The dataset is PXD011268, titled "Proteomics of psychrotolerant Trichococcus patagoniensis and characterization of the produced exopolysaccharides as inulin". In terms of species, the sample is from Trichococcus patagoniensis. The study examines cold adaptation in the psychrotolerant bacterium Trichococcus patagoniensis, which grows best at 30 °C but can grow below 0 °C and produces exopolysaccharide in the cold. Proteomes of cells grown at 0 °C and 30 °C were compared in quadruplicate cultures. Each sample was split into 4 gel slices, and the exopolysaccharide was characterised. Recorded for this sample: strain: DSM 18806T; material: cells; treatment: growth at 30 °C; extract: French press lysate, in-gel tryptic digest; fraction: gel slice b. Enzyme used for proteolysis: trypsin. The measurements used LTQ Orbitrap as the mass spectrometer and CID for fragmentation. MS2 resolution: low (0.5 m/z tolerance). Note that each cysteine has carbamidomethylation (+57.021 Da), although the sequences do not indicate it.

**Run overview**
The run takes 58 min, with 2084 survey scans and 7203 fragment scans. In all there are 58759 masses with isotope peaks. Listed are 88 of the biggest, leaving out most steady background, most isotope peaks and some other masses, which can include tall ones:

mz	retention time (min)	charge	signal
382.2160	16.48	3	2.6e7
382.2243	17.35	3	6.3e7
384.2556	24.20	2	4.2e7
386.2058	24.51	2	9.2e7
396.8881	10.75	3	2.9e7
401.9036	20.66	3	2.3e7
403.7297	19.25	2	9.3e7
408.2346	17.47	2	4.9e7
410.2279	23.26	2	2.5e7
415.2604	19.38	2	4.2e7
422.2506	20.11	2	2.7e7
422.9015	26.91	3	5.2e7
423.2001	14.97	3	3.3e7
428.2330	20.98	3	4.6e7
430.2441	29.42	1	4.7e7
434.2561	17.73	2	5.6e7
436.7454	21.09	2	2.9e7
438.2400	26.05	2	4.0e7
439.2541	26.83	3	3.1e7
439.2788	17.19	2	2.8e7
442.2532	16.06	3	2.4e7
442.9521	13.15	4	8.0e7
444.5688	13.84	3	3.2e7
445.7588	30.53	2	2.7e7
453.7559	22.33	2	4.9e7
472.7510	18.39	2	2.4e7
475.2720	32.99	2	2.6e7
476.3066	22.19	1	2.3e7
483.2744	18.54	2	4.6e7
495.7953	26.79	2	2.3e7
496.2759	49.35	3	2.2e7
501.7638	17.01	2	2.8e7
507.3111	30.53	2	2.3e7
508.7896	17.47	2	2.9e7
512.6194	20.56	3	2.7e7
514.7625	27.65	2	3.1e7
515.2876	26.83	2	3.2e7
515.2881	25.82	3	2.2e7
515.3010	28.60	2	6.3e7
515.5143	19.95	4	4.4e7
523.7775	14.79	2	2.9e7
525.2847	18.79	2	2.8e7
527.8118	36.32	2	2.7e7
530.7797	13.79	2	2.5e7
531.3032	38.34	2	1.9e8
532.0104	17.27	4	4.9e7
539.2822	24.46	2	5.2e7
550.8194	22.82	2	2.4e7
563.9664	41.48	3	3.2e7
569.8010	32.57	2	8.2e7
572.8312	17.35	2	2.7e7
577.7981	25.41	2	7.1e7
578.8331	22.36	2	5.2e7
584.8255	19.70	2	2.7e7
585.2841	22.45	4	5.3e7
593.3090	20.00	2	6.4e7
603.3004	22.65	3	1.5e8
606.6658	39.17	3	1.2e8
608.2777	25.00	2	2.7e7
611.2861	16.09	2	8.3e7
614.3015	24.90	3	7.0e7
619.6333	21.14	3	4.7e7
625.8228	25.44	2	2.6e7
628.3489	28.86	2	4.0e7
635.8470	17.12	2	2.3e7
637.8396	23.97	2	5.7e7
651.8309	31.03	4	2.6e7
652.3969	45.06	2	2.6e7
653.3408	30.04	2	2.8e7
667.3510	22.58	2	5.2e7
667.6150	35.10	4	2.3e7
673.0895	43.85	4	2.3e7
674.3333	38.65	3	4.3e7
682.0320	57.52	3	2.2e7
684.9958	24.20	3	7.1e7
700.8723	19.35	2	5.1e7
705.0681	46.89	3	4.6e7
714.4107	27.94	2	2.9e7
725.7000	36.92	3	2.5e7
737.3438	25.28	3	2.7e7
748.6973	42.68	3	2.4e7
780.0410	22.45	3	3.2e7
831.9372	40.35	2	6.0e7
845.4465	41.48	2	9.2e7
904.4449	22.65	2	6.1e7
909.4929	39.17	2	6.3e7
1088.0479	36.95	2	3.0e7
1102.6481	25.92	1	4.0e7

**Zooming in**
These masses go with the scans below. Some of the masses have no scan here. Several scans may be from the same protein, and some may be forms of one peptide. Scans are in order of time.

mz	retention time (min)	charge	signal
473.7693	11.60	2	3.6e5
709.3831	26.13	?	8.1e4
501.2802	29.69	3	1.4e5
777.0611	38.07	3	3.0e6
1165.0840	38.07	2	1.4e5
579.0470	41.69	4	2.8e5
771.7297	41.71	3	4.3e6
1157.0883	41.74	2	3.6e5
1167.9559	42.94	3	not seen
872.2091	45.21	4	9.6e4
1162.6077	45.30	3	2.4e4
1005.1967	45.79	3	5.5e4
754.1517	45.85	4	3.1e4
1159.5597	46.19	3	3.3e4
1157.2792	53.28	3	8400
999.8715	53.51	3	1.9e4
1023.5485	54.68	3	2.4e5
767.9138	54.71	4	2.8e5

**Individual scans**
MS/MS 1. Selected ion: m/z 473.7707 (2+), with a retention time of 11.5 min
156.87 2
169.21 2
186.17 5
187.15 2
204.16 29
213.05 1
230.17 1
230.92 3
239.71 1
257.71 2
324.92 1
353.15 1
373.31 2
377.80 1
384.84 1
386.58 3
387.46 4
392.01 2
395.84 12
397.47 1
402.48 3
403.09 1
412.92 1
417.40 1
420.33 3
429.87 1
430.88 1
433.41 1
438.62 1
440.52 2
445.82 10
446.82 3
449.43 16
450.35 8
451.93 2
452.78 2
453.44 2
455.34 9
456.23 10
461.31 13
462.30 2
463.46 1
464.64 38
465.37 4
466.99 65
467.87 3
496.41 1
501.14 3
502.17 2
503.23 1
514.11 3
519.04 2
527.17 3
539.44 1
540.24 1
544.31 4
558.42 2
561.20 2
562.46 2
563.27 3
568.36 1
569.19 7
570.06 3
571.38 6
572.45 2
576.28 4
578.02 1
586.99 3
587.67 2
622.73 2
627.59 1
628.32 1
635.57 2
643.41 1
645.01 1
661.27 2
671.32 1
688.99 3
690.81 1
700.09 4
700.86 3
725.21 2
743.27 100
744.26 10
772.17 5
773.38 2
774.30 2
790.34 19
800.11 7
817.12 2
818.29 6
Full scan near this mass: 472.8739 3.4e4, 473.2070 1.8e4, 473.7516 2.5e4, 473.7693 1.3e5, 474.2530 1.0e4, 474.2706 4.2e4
Assigned peaks:
m/z 156.87: b2
m/z 204.16: y2
m/z 395.84: y7++
m/z 464.64: prec-H2O++
m/z 527.17: b5
m/z 576.28: y5
m/z 725.21: b7-H2O
m/z 743.27: b7
m/z 744.26: b7 isotope
m/z 790.34: y7
Shortlist:
* GVTLRTDGK (confidence 0.99)
Source protein: 2,3-bisphosphoglycerate-independent phosphoglycerate mutase (gpmI, A0A2T5IN72)

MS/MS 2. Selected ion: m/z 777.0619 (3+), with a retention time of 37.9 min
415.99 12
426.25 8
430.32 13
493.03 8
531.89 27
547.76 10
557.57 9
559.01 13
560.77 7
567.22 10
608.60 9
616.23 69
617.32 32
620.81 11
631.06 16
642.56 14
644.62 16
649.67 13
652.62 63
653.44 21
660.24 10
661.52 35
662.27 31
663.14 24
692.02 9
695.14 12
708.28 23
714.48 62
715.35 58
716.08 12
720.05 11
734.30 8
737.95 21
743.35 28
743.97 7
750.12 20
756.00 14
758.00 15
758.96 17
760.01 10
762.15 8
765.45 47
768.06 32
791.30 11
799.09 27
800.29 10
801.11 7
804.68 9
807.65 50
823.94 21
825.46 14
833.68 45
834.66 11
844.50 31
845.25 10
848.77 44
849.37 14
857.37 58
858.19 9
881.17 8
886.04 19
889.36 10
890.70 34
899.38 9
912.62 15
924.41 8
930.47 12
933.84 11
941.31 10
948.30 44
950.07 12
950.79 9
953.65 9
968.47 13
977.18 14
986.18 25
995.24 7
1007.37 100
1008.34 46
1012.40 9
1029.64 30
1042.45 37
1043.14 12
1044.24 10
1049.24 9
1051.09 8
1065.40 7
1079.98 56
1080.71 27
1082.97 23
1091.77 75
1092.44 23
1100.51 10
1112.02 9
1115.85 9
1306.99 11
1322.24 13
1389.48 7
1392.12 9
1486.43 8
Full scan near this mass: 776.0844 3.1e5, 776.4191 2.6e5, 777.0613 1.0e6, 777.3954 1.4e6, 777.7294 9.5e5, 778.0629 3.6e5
Assigned peaks:
m/z 430.32: y4
m/z 616.23: y6
m/z 617.32: y6 isotope
m/z 661.52: b12++
m/z 734.30: b13-H2O++
m/z 743.35: b13++
m/z 791.30: b7
m/z 807.65: b14++
m/z 833.68: y15++
m/z 844.50: y8
m/z 857.37: b15++
m/z 886.04: b16++
m/z 890.70: y16++
m/z 948.30: y17++
m/z 986.18: b18++
m/z 1007.37: y9
m/z 1008.34: y9 isotope
m/z 1029.64: y18++
m/z 1042.45: b19++
m/z 1079.98: y19++
m/z 1091.77: b20++
m/z 1115.85: y20++
Shortlist:
* VATYDLKPEM(ox)SAYEVGEALVK (confidence 0.99)
Source protein: 2,3-bisphosphoglycerate-independent phosphoglycerate mutase (gpmI, A0A2T5IN72)

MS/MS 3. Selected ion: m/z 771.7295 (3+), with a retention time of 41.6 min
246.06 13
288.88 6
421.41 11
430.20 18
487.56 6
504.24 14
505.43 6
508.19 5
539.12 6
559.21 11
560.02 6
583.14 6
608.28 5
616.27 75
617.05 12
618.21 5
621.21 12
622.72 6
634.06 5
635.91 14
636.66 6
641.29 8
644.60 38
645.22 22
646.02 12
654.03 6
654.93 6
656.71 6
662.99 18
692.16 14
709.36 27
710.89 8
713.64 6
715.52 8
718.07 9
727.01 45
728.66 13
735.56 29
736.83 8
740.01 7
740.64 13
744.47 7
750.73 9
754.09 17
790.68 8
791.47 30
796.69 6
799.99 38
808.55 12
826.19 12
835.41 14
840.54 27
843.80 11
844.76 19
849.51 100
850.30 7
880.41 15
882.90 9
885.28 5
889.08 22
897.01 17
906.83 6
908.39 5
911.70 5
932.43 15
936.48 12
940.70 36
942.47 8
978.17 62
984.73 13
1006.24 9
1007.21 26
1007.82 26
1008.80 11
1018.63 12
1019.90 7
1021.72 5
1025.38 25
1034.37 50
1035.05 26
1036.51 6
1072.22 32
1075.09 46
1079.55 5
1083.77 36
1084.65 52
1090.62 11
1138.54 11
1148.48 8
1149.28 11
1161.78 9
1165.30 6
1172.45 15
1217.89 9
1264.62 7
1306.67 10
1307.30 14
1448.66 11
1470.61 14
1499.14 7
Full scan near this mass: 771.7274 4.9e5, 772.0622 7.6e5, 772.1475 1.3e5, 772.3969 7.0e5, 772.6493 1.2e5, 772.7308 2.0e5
Against scan 2, this peptide measures about 16.00 Da lighter. The peaks in common include that scan's y4 and y6. Moved by the same mass, divided by the ion's charge: scan 2's b13++ to 735.56, b14++ to 799.99, b15++ to 849.51, b18++ to 978.17, b19++ to 1034.37.
Assigned peaks:
m/z 246.06: y2
m/z 430.20: y4
m/z 504.24: y9++
m/z 559.21: y5
m/z 560.02: y5 isotope
m/z 616.27: y6
m/z 654.03: b12++
m/z 715.52: y7
m/z 735.56: b13++
m/z 799.99: b14++
m/z 826.19: y15++
m/z 840.54: b15-H2O++
m/z 849.51: b15++
m/z 882.90: y16++
m/z 942.47: b17++
m/z 978.17: b18++
m/z 1021.72: y18++
m/z 1025.38: b19-H2O++
m/z 1034.37: b19++
m/z 1072.22: y19++
m/z 1075.09: b20-H2O++
m/z 1083.77: b20++
m/z 1148.48: b10
m/z 1306.67: b12
Shortlist:
* VATYDLKPEMSAYEVGEALVK (confidence 0.99)
Source protein: 2,3-bisphosphoglycerate-independent phosphoglycerate mutase (gpmI, A0A2T5IN72)

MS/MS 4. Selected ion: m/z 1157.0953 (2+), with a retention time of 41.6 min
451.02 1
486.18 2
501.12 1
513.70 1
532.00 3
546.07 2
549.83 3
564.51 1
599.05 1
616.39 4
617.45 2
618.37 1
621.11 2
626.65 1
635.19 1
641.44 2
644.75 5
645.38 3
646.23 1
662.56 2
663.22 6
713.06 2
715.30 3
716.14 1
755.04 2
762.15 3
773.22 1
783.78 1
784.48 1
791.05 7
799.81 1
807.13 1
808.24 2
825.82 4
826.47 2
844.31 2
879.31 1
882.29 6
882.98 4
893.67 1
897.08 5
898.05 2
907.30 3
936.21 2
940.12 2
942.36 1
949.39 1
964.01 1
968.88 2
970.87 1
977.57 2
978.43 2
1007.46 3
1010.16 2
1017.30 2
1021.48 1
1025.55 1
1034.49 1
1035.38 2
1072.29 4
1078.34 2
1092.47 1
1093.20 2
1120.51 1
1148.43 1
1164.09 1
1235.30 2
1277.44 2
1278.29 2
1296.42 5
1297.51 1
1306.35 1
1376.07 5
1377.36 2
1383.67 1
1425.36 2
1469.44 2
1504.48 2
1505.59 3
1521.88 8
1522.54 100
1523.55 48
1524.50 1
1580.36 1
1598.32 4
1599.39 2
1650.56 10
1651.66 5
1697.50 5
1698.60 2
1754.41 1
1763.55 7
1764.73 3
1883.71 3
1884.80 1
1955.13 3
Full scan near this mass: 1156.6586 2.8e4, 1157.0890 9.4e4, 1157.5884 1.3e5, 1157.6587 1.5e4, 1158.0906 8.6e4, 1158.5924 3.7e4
Same neutral mass as scan 3, at another charge and at about the same time. The peaks in common include that scan's y6, y7 and y15++.
Assigned peaks:
m/z 532.00: b5-H2O
m/z 616.39: y6
m/z 663.22: b6
m/z 715.30: y7
m/z 716.14: y7 isotope
m/z 825.82: y15++
m/z 844.31: y8
m/z 882.29: y16++
m/z 1007.46: y9
m/z 1017.30: b9
m/z 1235.30: b11
m/z 1296.42: y12
m/z 1297.51: y12 isotope
m/z 1469.44: b13
m/z 1504.48: y14-H2O
m/z 1505.59: y14-NH3
m/z 1522.54: y14
m/z 1523.55: y14 isotope
m/z 1650.56: y15
m/z 1651.66: y15 isotope
m/z 1697.50: b15
m/z 1698.60: b15 isotope
m/z 1763.55: y16
m/z 1764.73: y16 isotope
m/z 1883.71: b17
m/z 1884.80: b17 isotope
Shortlist:
* VATYDLKPEMSAYEVGEALVK (confidence 0.99)
Source protein: 2,3-bisphosphoglycerate-independent phosphoglycerate mutase (gpmI, A0A2T5IN72)

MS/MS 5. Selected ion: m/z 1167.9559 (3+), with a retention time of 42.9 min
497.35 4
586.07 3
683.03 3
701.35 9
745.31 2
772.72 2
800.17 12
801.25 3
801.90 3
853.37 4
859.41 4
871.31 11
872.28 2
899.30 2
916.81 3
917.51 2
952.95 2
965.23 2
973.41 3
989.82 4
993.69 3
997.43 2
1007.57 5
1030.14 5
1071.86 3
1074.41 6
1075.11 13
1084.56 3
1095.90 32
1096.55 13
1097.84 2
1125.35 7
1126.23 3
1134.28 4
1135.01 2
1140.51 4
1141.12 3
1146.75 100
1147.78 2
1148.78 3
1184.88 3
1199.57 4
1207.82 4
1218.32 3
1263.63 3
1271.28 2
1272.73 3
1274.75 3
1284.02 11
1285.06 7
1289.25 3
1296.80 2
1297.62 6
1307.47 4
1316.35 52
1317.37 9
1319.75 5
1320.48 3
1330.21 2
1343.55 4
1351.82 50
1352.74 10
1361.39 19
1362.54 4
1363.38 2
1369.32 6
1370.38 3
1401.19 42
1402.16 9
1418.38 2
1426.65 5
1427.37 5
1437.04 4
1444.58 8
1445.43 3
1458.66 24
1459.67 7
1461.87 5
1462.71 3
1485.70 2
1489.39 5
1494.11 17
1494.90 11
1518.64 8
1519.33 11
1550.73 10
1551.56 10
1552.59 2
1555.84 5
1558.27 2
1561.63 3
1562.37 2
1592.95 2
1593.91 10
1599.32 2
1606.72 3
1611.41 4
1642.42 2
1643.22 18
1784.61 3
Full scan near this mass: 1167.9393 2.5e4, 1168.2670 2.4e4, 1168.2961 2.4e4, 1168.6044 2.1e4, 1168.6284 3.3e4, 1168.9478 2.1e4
Assigned peaks:
m/z 586.07: b6
m/z 701.35: b7
m/z 800.17: b8
m/z 801.25: b8 isotope
m/z 853.37: b9-H2O
m/z 859.41: y16++
m/z 871.31: b9
m/z 872.28: b9 isotope
m/z 917.51: y9
m/z 1095.90: y31+++ or b31+++
m/z 1284.02: b24-H2O++
m/z 1316.35: y24++
m/z 1351.82: y25++
m/z 1361.39: y13
m/z 1362.54: y13 isotope
m/z 1401.19: y26++
m/z 1426.65: b14-H2O
m/z 1444.58: b14
m/z 1445.43: b14 isotope
m/z 1458.66: y27++
m/z 1494.11: y28++
m/z 1550.73: y29++
m/z 1643.22: y31++ or b31++
Shortlist:
* TDGKLADVAPTM(ox)LDLLNVEKPAEM(ox)TGESLIVKA (confidence 0.90)
Source protein: 2,3-bisphosphoglycerate-independent phosphoglycerate mutase (gpmI, A0A2T5IN72)

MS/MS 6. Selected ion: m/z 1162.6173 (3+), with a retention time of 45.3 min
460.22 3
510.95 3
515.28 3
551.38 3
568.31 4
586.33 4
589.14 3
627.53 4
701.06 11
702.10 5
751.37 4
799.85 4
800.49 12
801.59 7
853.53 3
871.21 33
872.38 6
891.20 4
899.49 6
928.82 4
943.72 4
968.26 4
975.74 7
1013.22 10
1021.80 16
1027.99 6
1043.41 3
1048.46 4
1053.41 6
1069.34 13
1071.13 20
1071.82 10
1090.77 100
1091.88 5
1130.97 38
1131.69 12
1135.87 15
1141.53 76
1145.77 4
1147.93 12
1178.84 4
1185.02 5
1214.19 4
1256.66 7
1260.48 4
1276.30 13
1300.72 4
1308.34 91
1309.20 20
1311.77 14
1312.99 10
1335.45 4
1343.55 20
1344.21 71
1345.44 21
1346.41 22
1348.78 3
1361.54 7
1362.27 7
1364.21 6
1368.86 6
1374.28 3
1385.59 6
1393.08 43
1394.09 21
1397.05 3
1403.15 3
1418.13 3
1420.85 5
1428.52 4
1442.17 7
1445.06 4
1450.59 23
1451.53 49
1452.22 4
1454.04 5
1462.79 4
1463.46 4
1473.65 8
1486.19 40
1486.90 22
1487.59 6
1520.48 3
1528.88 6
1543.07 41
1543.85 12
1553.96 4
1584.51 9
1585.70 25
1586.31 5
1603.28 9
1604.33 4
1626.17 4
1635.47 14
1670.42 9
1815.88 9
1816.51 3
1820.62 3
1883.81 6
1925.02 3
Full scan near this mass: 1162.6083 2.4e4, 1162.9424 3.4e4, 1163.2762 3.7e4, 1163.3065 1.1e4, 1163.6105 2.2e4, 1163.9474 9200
Against scan 5, the neutral mass is about 16.02 Da lighter. Recurring here: scan 5's b6, b7 and b9. Moved by the same mass, divided by the ion's charge: that scan's y24++ to 1308.34, y25++ to 1343.55, y26++ to 1393.08, y27++ to 1450.59, y28++ to 1486.19.
Assigned peaks:
m/z 515.28: b5
m/z 586.33: b6
m/z 589.14: y11++
m/z 701.06: b7
m/z 702.10: b7 isotope
m/z 800.49: y22-H2O+++ or b8
m/z 871.21: b9
m/z 872.38: b9 isotope
m/z 968.26: b10
m/z 1021.80: y19++
m/z 1048.46: y10
m/z 1069.34: b11
m/z 1071.13: b20++
m/z 1071.82: y30+++
m/z 1090.77: y31+++
m/z 1135.87: y21++
m/z 1276.30: b24-H2O++ or b24-NH3++
m/z 1308.34: y24++
m/z 1343.55: y25++
m/z 1364.21: b26++
m/z 1393.08: y26++
m/z 1428.52: b27++
m/z 1450.59: y27++
m/z 1473.65: y14
m/z 1486.19: y28++
m/z 1543.07: y29++
m/z 1585.70: y15-NH3 or b30++
m/z 1635.47: y31++
m/z 1815.88: y17
m/z 1883.81: b18
Shortlist:
* TDGKLADVAPTM(ox)LDLLNVEKPAEMTGESLIVKA (confidence 0.99)
Source protein: 2,3-bisphosphoglycerate-independent phosphoglycerate mutase (gpmI, A0A2T5IN72)

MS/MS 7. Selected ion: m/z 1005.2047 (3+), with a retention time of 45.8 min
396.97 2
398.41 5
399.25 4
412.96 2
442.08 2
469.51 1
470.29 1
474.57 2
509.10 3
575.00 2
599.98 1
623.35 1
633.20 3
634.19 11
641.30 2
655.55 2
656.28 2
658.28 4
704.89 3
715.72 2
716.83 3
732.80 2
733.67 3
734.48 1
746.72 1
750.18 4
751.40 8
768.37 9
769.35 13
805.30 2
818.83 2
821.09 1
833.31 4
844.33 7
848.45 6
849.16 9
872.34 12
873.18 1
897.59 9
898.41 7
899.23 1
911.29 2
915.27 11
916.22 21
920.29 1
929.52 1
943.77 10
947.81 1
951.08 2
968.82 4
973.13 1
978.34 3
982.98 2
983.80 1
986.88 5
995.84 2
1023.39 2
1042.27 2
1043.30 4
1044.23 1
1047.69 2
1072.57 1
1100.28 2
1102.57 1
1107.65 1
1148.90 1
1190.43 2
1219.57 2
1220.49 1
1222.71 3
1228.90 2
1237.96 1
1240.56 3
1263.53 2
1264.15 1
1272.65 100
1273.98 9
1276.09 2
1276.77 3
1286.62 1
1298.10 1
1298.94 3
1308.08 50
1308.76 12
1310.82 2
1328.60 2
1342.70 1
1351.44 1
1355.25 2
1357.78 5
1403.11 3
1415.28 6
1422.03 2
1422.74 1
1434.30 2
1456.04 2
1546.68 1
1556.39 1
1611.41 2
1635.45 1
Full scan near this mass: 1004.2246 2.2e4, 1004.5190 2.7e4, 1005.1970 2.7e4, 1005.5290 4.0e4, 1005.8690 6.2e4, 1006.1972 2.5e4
Assigned peaks:
m/z 849.16: y23+++
m/z 943.77: y26+++
m/z 1100.28: y20++
m/z 1272.65: y23++
m/z 1308.08: y24++
m/z 1357.78: y25++
m/z 1415.28: y26++
Shortlist:
* LADVAPTM(ox)LDLLNVEKPAEMTGESLIVK (confidence 0.90)
Source protein: 2,3-bisphosphoglycerate-independent phosphoglycerate mutase (gpmI, A0A2T5IN72)

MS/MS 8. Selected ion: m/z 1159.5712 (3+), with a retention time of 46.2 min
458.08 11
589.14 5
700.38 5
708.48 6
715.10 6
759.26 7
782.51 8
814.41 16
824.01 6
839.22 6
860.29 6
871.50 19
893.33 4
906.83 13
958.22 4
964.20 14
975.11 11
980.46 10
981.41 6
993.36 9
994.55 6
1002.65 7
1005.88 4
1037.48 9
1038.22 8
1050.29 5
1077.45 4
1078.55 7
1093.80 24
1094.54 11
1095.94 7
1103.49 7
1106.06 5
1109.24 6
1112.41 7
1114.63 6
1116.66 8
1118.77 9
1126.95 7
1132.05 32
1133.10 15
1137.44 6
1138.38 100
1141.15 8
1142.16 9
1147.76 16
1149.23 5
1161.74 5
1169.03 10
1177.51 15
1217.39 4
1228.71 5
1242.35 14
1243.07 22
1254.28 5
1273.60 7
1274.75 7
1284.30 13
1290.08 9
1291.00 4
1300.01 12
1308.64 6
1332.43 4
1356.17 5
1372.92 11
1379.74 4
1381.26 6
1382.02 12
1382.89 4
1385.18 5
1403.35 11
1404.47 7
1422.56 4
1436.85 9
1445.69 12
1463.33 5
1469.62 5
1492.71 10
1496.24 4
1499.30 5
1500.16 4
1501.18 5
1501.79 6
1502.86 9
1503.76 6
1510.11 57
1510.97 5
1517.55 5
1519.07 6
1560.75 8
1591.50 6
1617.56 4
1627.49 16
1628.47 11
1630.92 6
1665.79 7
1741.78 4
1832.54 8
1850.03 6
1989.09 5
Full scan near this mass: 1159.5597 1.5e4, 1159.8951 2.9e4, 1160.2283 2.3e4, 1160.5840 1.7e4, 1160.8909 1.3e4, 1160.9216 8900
Assigned peaks:
m/z 458.08: y4
m/z 589.14: b10++
m/z 700.38: y6
m/z 715.10: b6
m/z 759.26: b13++
m/z 814.41: y15++
m/z 871.50: y16++
m/z 906.83: y17++
m/z 964.20: y26+++ or b26+++
m/z 975.11: y9 or b8-H2O
m/z 980.46: y18++
m/z 993.36: b8
m/z 994.55: b8 isotope
m/z 1037.48: y19++
m/z 1093.80: y20++
m/z 1112.41: y10
m/z 1177.51: b10
m/z 1242.35: y23++ or b22-H2O++
m/z 1300.01: y24++
m/z 1372.92: y25-NH3++ or y25-H2O++
m/z 1382.02: y25++
m/z 1403.35: b12
m/z 1404.47: b12 isotope
m/z 1445.69: y26++ or b26++
m/z 1502.86: y27++
m/z 1510.11: b27++
m/z 1517.55: b13
m/z 1560.75: y28++
m/z 1617.56: y29++
m/z 1627.49: y15
m/z 1628.47: y15 isotope
m/z 1741.78: y16
Shortlist:
* EINDDKYDAIILNFANPDM(ox)VGHSGMLEPTIK (confidence 0.80)
* EINDDKYDAIILNFANPDMVGHSGM(ox)LEPTIK (confidence 0.20)
Positional isomers that this scan does not fully resolve.
Source protein: 2,3-bisphosphoglycerate-independent phosphoglycerate mutase (gpmI, A0A2T5IN72)

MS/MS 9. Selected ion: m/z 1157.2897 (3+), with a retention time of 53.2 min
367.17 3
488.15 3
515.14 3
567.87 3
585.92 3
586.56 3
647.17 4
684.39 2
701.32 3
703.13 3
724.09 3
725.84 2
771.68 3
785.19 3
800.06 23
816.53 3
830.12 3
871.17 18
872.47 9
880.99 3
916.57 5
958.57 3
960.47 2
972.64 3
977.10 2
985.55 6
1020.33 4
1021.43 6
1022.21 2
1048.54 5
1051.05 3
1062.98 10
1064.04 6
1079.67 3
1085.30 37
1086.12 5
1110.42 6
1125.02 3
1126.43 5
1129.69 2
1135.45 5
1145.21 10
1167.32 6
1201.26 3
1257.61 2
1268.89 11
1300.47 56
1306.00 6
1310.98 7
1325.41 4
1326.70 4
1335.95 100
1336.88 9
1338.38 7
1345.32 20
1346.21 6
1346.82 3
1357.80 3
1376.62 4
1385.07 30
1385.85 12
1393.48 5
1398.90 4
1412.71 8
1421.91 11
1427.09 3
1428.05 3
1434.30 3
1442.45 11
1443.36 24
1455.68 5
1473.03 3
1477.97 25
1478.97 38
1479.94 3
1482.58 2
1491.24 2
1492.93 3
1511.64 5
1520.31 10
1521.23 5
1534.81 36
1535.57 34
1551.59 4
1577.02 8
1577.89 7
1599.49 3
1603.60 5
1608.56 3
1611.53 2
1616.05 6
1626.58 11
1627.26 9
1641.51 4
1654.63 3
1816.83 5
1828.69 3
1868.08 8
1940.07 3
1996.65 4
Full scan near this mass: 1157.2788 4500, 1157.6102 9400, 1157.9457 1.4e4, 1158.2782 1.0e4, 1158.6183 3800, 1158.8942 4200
Compared with scan 6, this peptide measures about 15.98 Da lighter. Shared peaks include scan 6's b5, b6, b9, y19++ and y21++. Shifted by that mass, divided by the ion's charge: that scan's b20++ to 1062.98, y24++ to 1300.47, y25++ to 1335.95, y26++ to 1385.07, y27++ to 1442.45.
Assigned peaks:
m/z 515.14: b5
m/z 585.92: b6
m/z 800.06: b8
m/z 871.17: b9
m/z 1021.43: y19++
m/z 1062.98: b20++
m/z 1085.30: y31+++
m/z 1135.45: y21++
m/z 1300.47: y24++
m/z 1335.95: y25++
m/z 1345.32: y13
m/z 1346.21: y13 isotope
m/z 1385.07: y26++
m/z 1442.45: y27++
m/z 1477.97: y28++
m/z 1520.31: b29++
m/z 1534.81: y29++
m/z 1577.02: b30++
m/z 1626.58: b31++
m/z 1627.26: y31++
m/z 1654.63: b16
m/z 1996.65: b19
Shortlist:
* TDGKLADVAPTMLDLLNVEKPAEMTGESLIVKA (confidence 0.90)
Source protein: 2,3-bisphosphoglycerate-independent phosphoglycerate mutase (gpmI, A0A2T5IN72)

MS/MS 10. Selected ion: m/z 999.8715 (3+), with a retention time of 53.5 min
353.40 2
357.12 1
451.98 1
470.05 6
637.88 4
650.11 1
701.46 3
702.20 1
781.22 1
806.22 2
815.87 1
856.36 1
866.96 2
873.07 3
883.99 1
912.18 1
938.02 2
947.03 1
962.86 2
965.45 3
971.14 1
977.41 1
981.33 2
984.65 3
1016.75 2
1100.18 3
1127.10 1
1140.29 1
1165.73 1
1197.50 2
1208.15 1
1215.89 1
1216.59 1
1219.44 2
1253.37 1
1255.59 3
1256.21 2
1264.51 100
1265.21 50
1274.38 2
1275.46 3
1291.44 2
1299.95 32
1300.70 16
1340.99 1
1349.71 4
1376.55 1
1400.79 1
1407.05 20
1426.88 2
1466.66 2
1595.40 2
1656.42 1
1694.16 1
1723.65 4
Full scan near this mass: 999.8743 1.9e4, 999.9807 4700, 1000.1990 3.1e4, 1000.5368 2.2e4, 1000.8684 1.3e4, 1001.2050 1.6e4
Against scan 7, the neutral mass is about 16.00 Da lighter. The peaks in common include scan 7's y20++. Moved by the same mass, divided by the ion's charge: that scan's y23++ to 1264.51, y24++ to 1299.95, y26++ to 1407.05.
Assigned peaks:
m/z 470.05: b5
m/z 637.88: y12++
m/z 866.96: y24+++
m/z 873.07: y16++
m/z 1100.18: y20++
m/z 1255.59: y23-H2O++
m/z 1264.51: y23++
m/z 1299.95: y24++
m/z 1407.05: y26++
m/z 1466.66: b14
m/z 1723.65: b16
Shortlist:
* LADVAPTMLDLLNVEKPAEMTGESLIVK (confidence 0.99)
Source protein: 2,3-bisphosphoglycerate-independent phosphoglycerate mutase (gpmI, A0A2T5IN72)

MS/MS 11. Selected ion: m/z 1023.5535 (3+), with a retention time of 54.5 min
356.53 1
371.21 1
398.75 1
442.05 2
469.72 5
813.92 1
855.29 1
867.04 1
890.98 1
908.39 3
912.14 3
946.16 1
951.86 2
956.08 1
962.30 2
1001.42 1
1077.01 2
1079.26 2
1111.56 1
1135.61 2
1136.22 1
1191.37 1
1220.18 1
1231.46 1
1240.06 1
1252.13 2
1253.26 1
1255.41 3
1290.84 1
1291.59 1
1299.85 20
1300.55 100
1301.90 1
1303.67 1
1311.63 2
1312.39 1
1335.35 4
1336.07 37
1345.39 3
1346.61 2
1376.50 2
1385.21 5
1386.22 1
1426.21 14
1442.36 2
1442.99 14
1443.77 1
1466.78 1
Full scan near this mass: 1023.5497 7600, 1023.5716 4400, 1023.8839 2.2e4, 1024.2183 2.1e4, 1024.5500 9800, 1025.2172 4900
Compared with scan 9, the neutral mass is about 401.21 Da lighter. Recurring here: scan 9's y13, y24++, y25++ and y26++. Moved by the same mass, divided by the ion's charge: that scan's b31++ to 1426.21 (b27++ here).
Assigned peaks:
m/z 908.39: y17++
m/z 912.14: b9
m/z 1079.26: y20++
m/z 1300.55: y24++
m/z 1336.07: y25++
m/z 1345.39: y13
m/z 1385.21: y26++
m/z 1426.21: b27++
m/z 1442.99: y27++
Shortlist:
* LADVAPTMLDLLNVEKPAEMTGESLIVKA (confidence 0.99)
Source protein: 2,3-bisphosphoglycerate-independent phosphoglycerate mutase (gpmI, A0A2T5IN72)

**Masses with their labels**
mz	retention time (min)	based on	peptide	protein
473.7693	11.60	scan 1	GVTLRTDGK	gpmI
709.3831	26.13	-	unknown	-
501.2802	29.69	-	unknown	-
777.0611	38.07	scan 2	VATYDLKPEM(ox)SAYEVGEALVK	gpmI
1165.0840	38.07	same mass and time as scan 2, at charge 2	VATYDLKPEM(ox)SAYEVGEALVK	gpmI
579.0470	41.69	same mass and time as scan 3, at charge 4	VATYDLKPEMSAYEVGEALVK	gpmI
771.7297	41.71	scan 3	VATYDLKPEMSAYEVGEALVK	gpmI
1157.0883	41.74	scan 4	VATYDLKPEMSAYEVGEALVK	gpmI
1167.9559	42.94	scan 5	TDGKLADVAPTM(ox)LDLLNVEKPAEM(ox)TGESLIVKA	gpmI
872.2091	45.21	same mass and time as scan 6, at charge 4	TDGKLADVAPTM(ox)LDLLNVEKPAEMTGESLIVKA	gpmI
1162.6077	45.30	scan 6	TDGKLADVAPTM(ox)LDLLNVEKPAEMTGESLIVKA	gpmI
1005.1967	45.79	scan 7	LADVAPTM(ox)LDLLNVEKPAEMTGESLIVK	gpmI
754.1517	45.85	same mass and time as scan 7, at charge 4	LADVAPTM(ox)LDLLNVEKPAEMTGESLIVK	gpmI
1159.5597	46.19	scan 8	EINDDKYDAIILNFANPDM(ox)VGHSGMLEPTIK (site uncertain)	gpmI
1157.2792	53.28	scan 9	TDGKLADVAPTMLDLLNVEKPAEMTGESLIVKA	gpmI
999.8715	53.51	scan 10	LADVAPTMLDLLNVEKPAEMTGESLIVK	gpmI
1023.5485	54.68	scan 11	LADVAPTMLDLLNVEKPAEMTGESLIVKA	gpmI
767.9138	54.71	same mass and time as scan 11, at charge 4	LADVAPTMLDLLNVEKPAEMTGESLIVKA	gpmI

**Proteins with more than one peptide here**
- Scans 1, 2, 3, 4, 5, 6, 7, 8, 9, 10 and 11: 6 peptides of 2,3-bisphosphoglycerate-independent phosphoglycerate mutase (gpmI, A0A2T5IN72). These scans cover residues 363-414 and 473-510 of its 510 residues.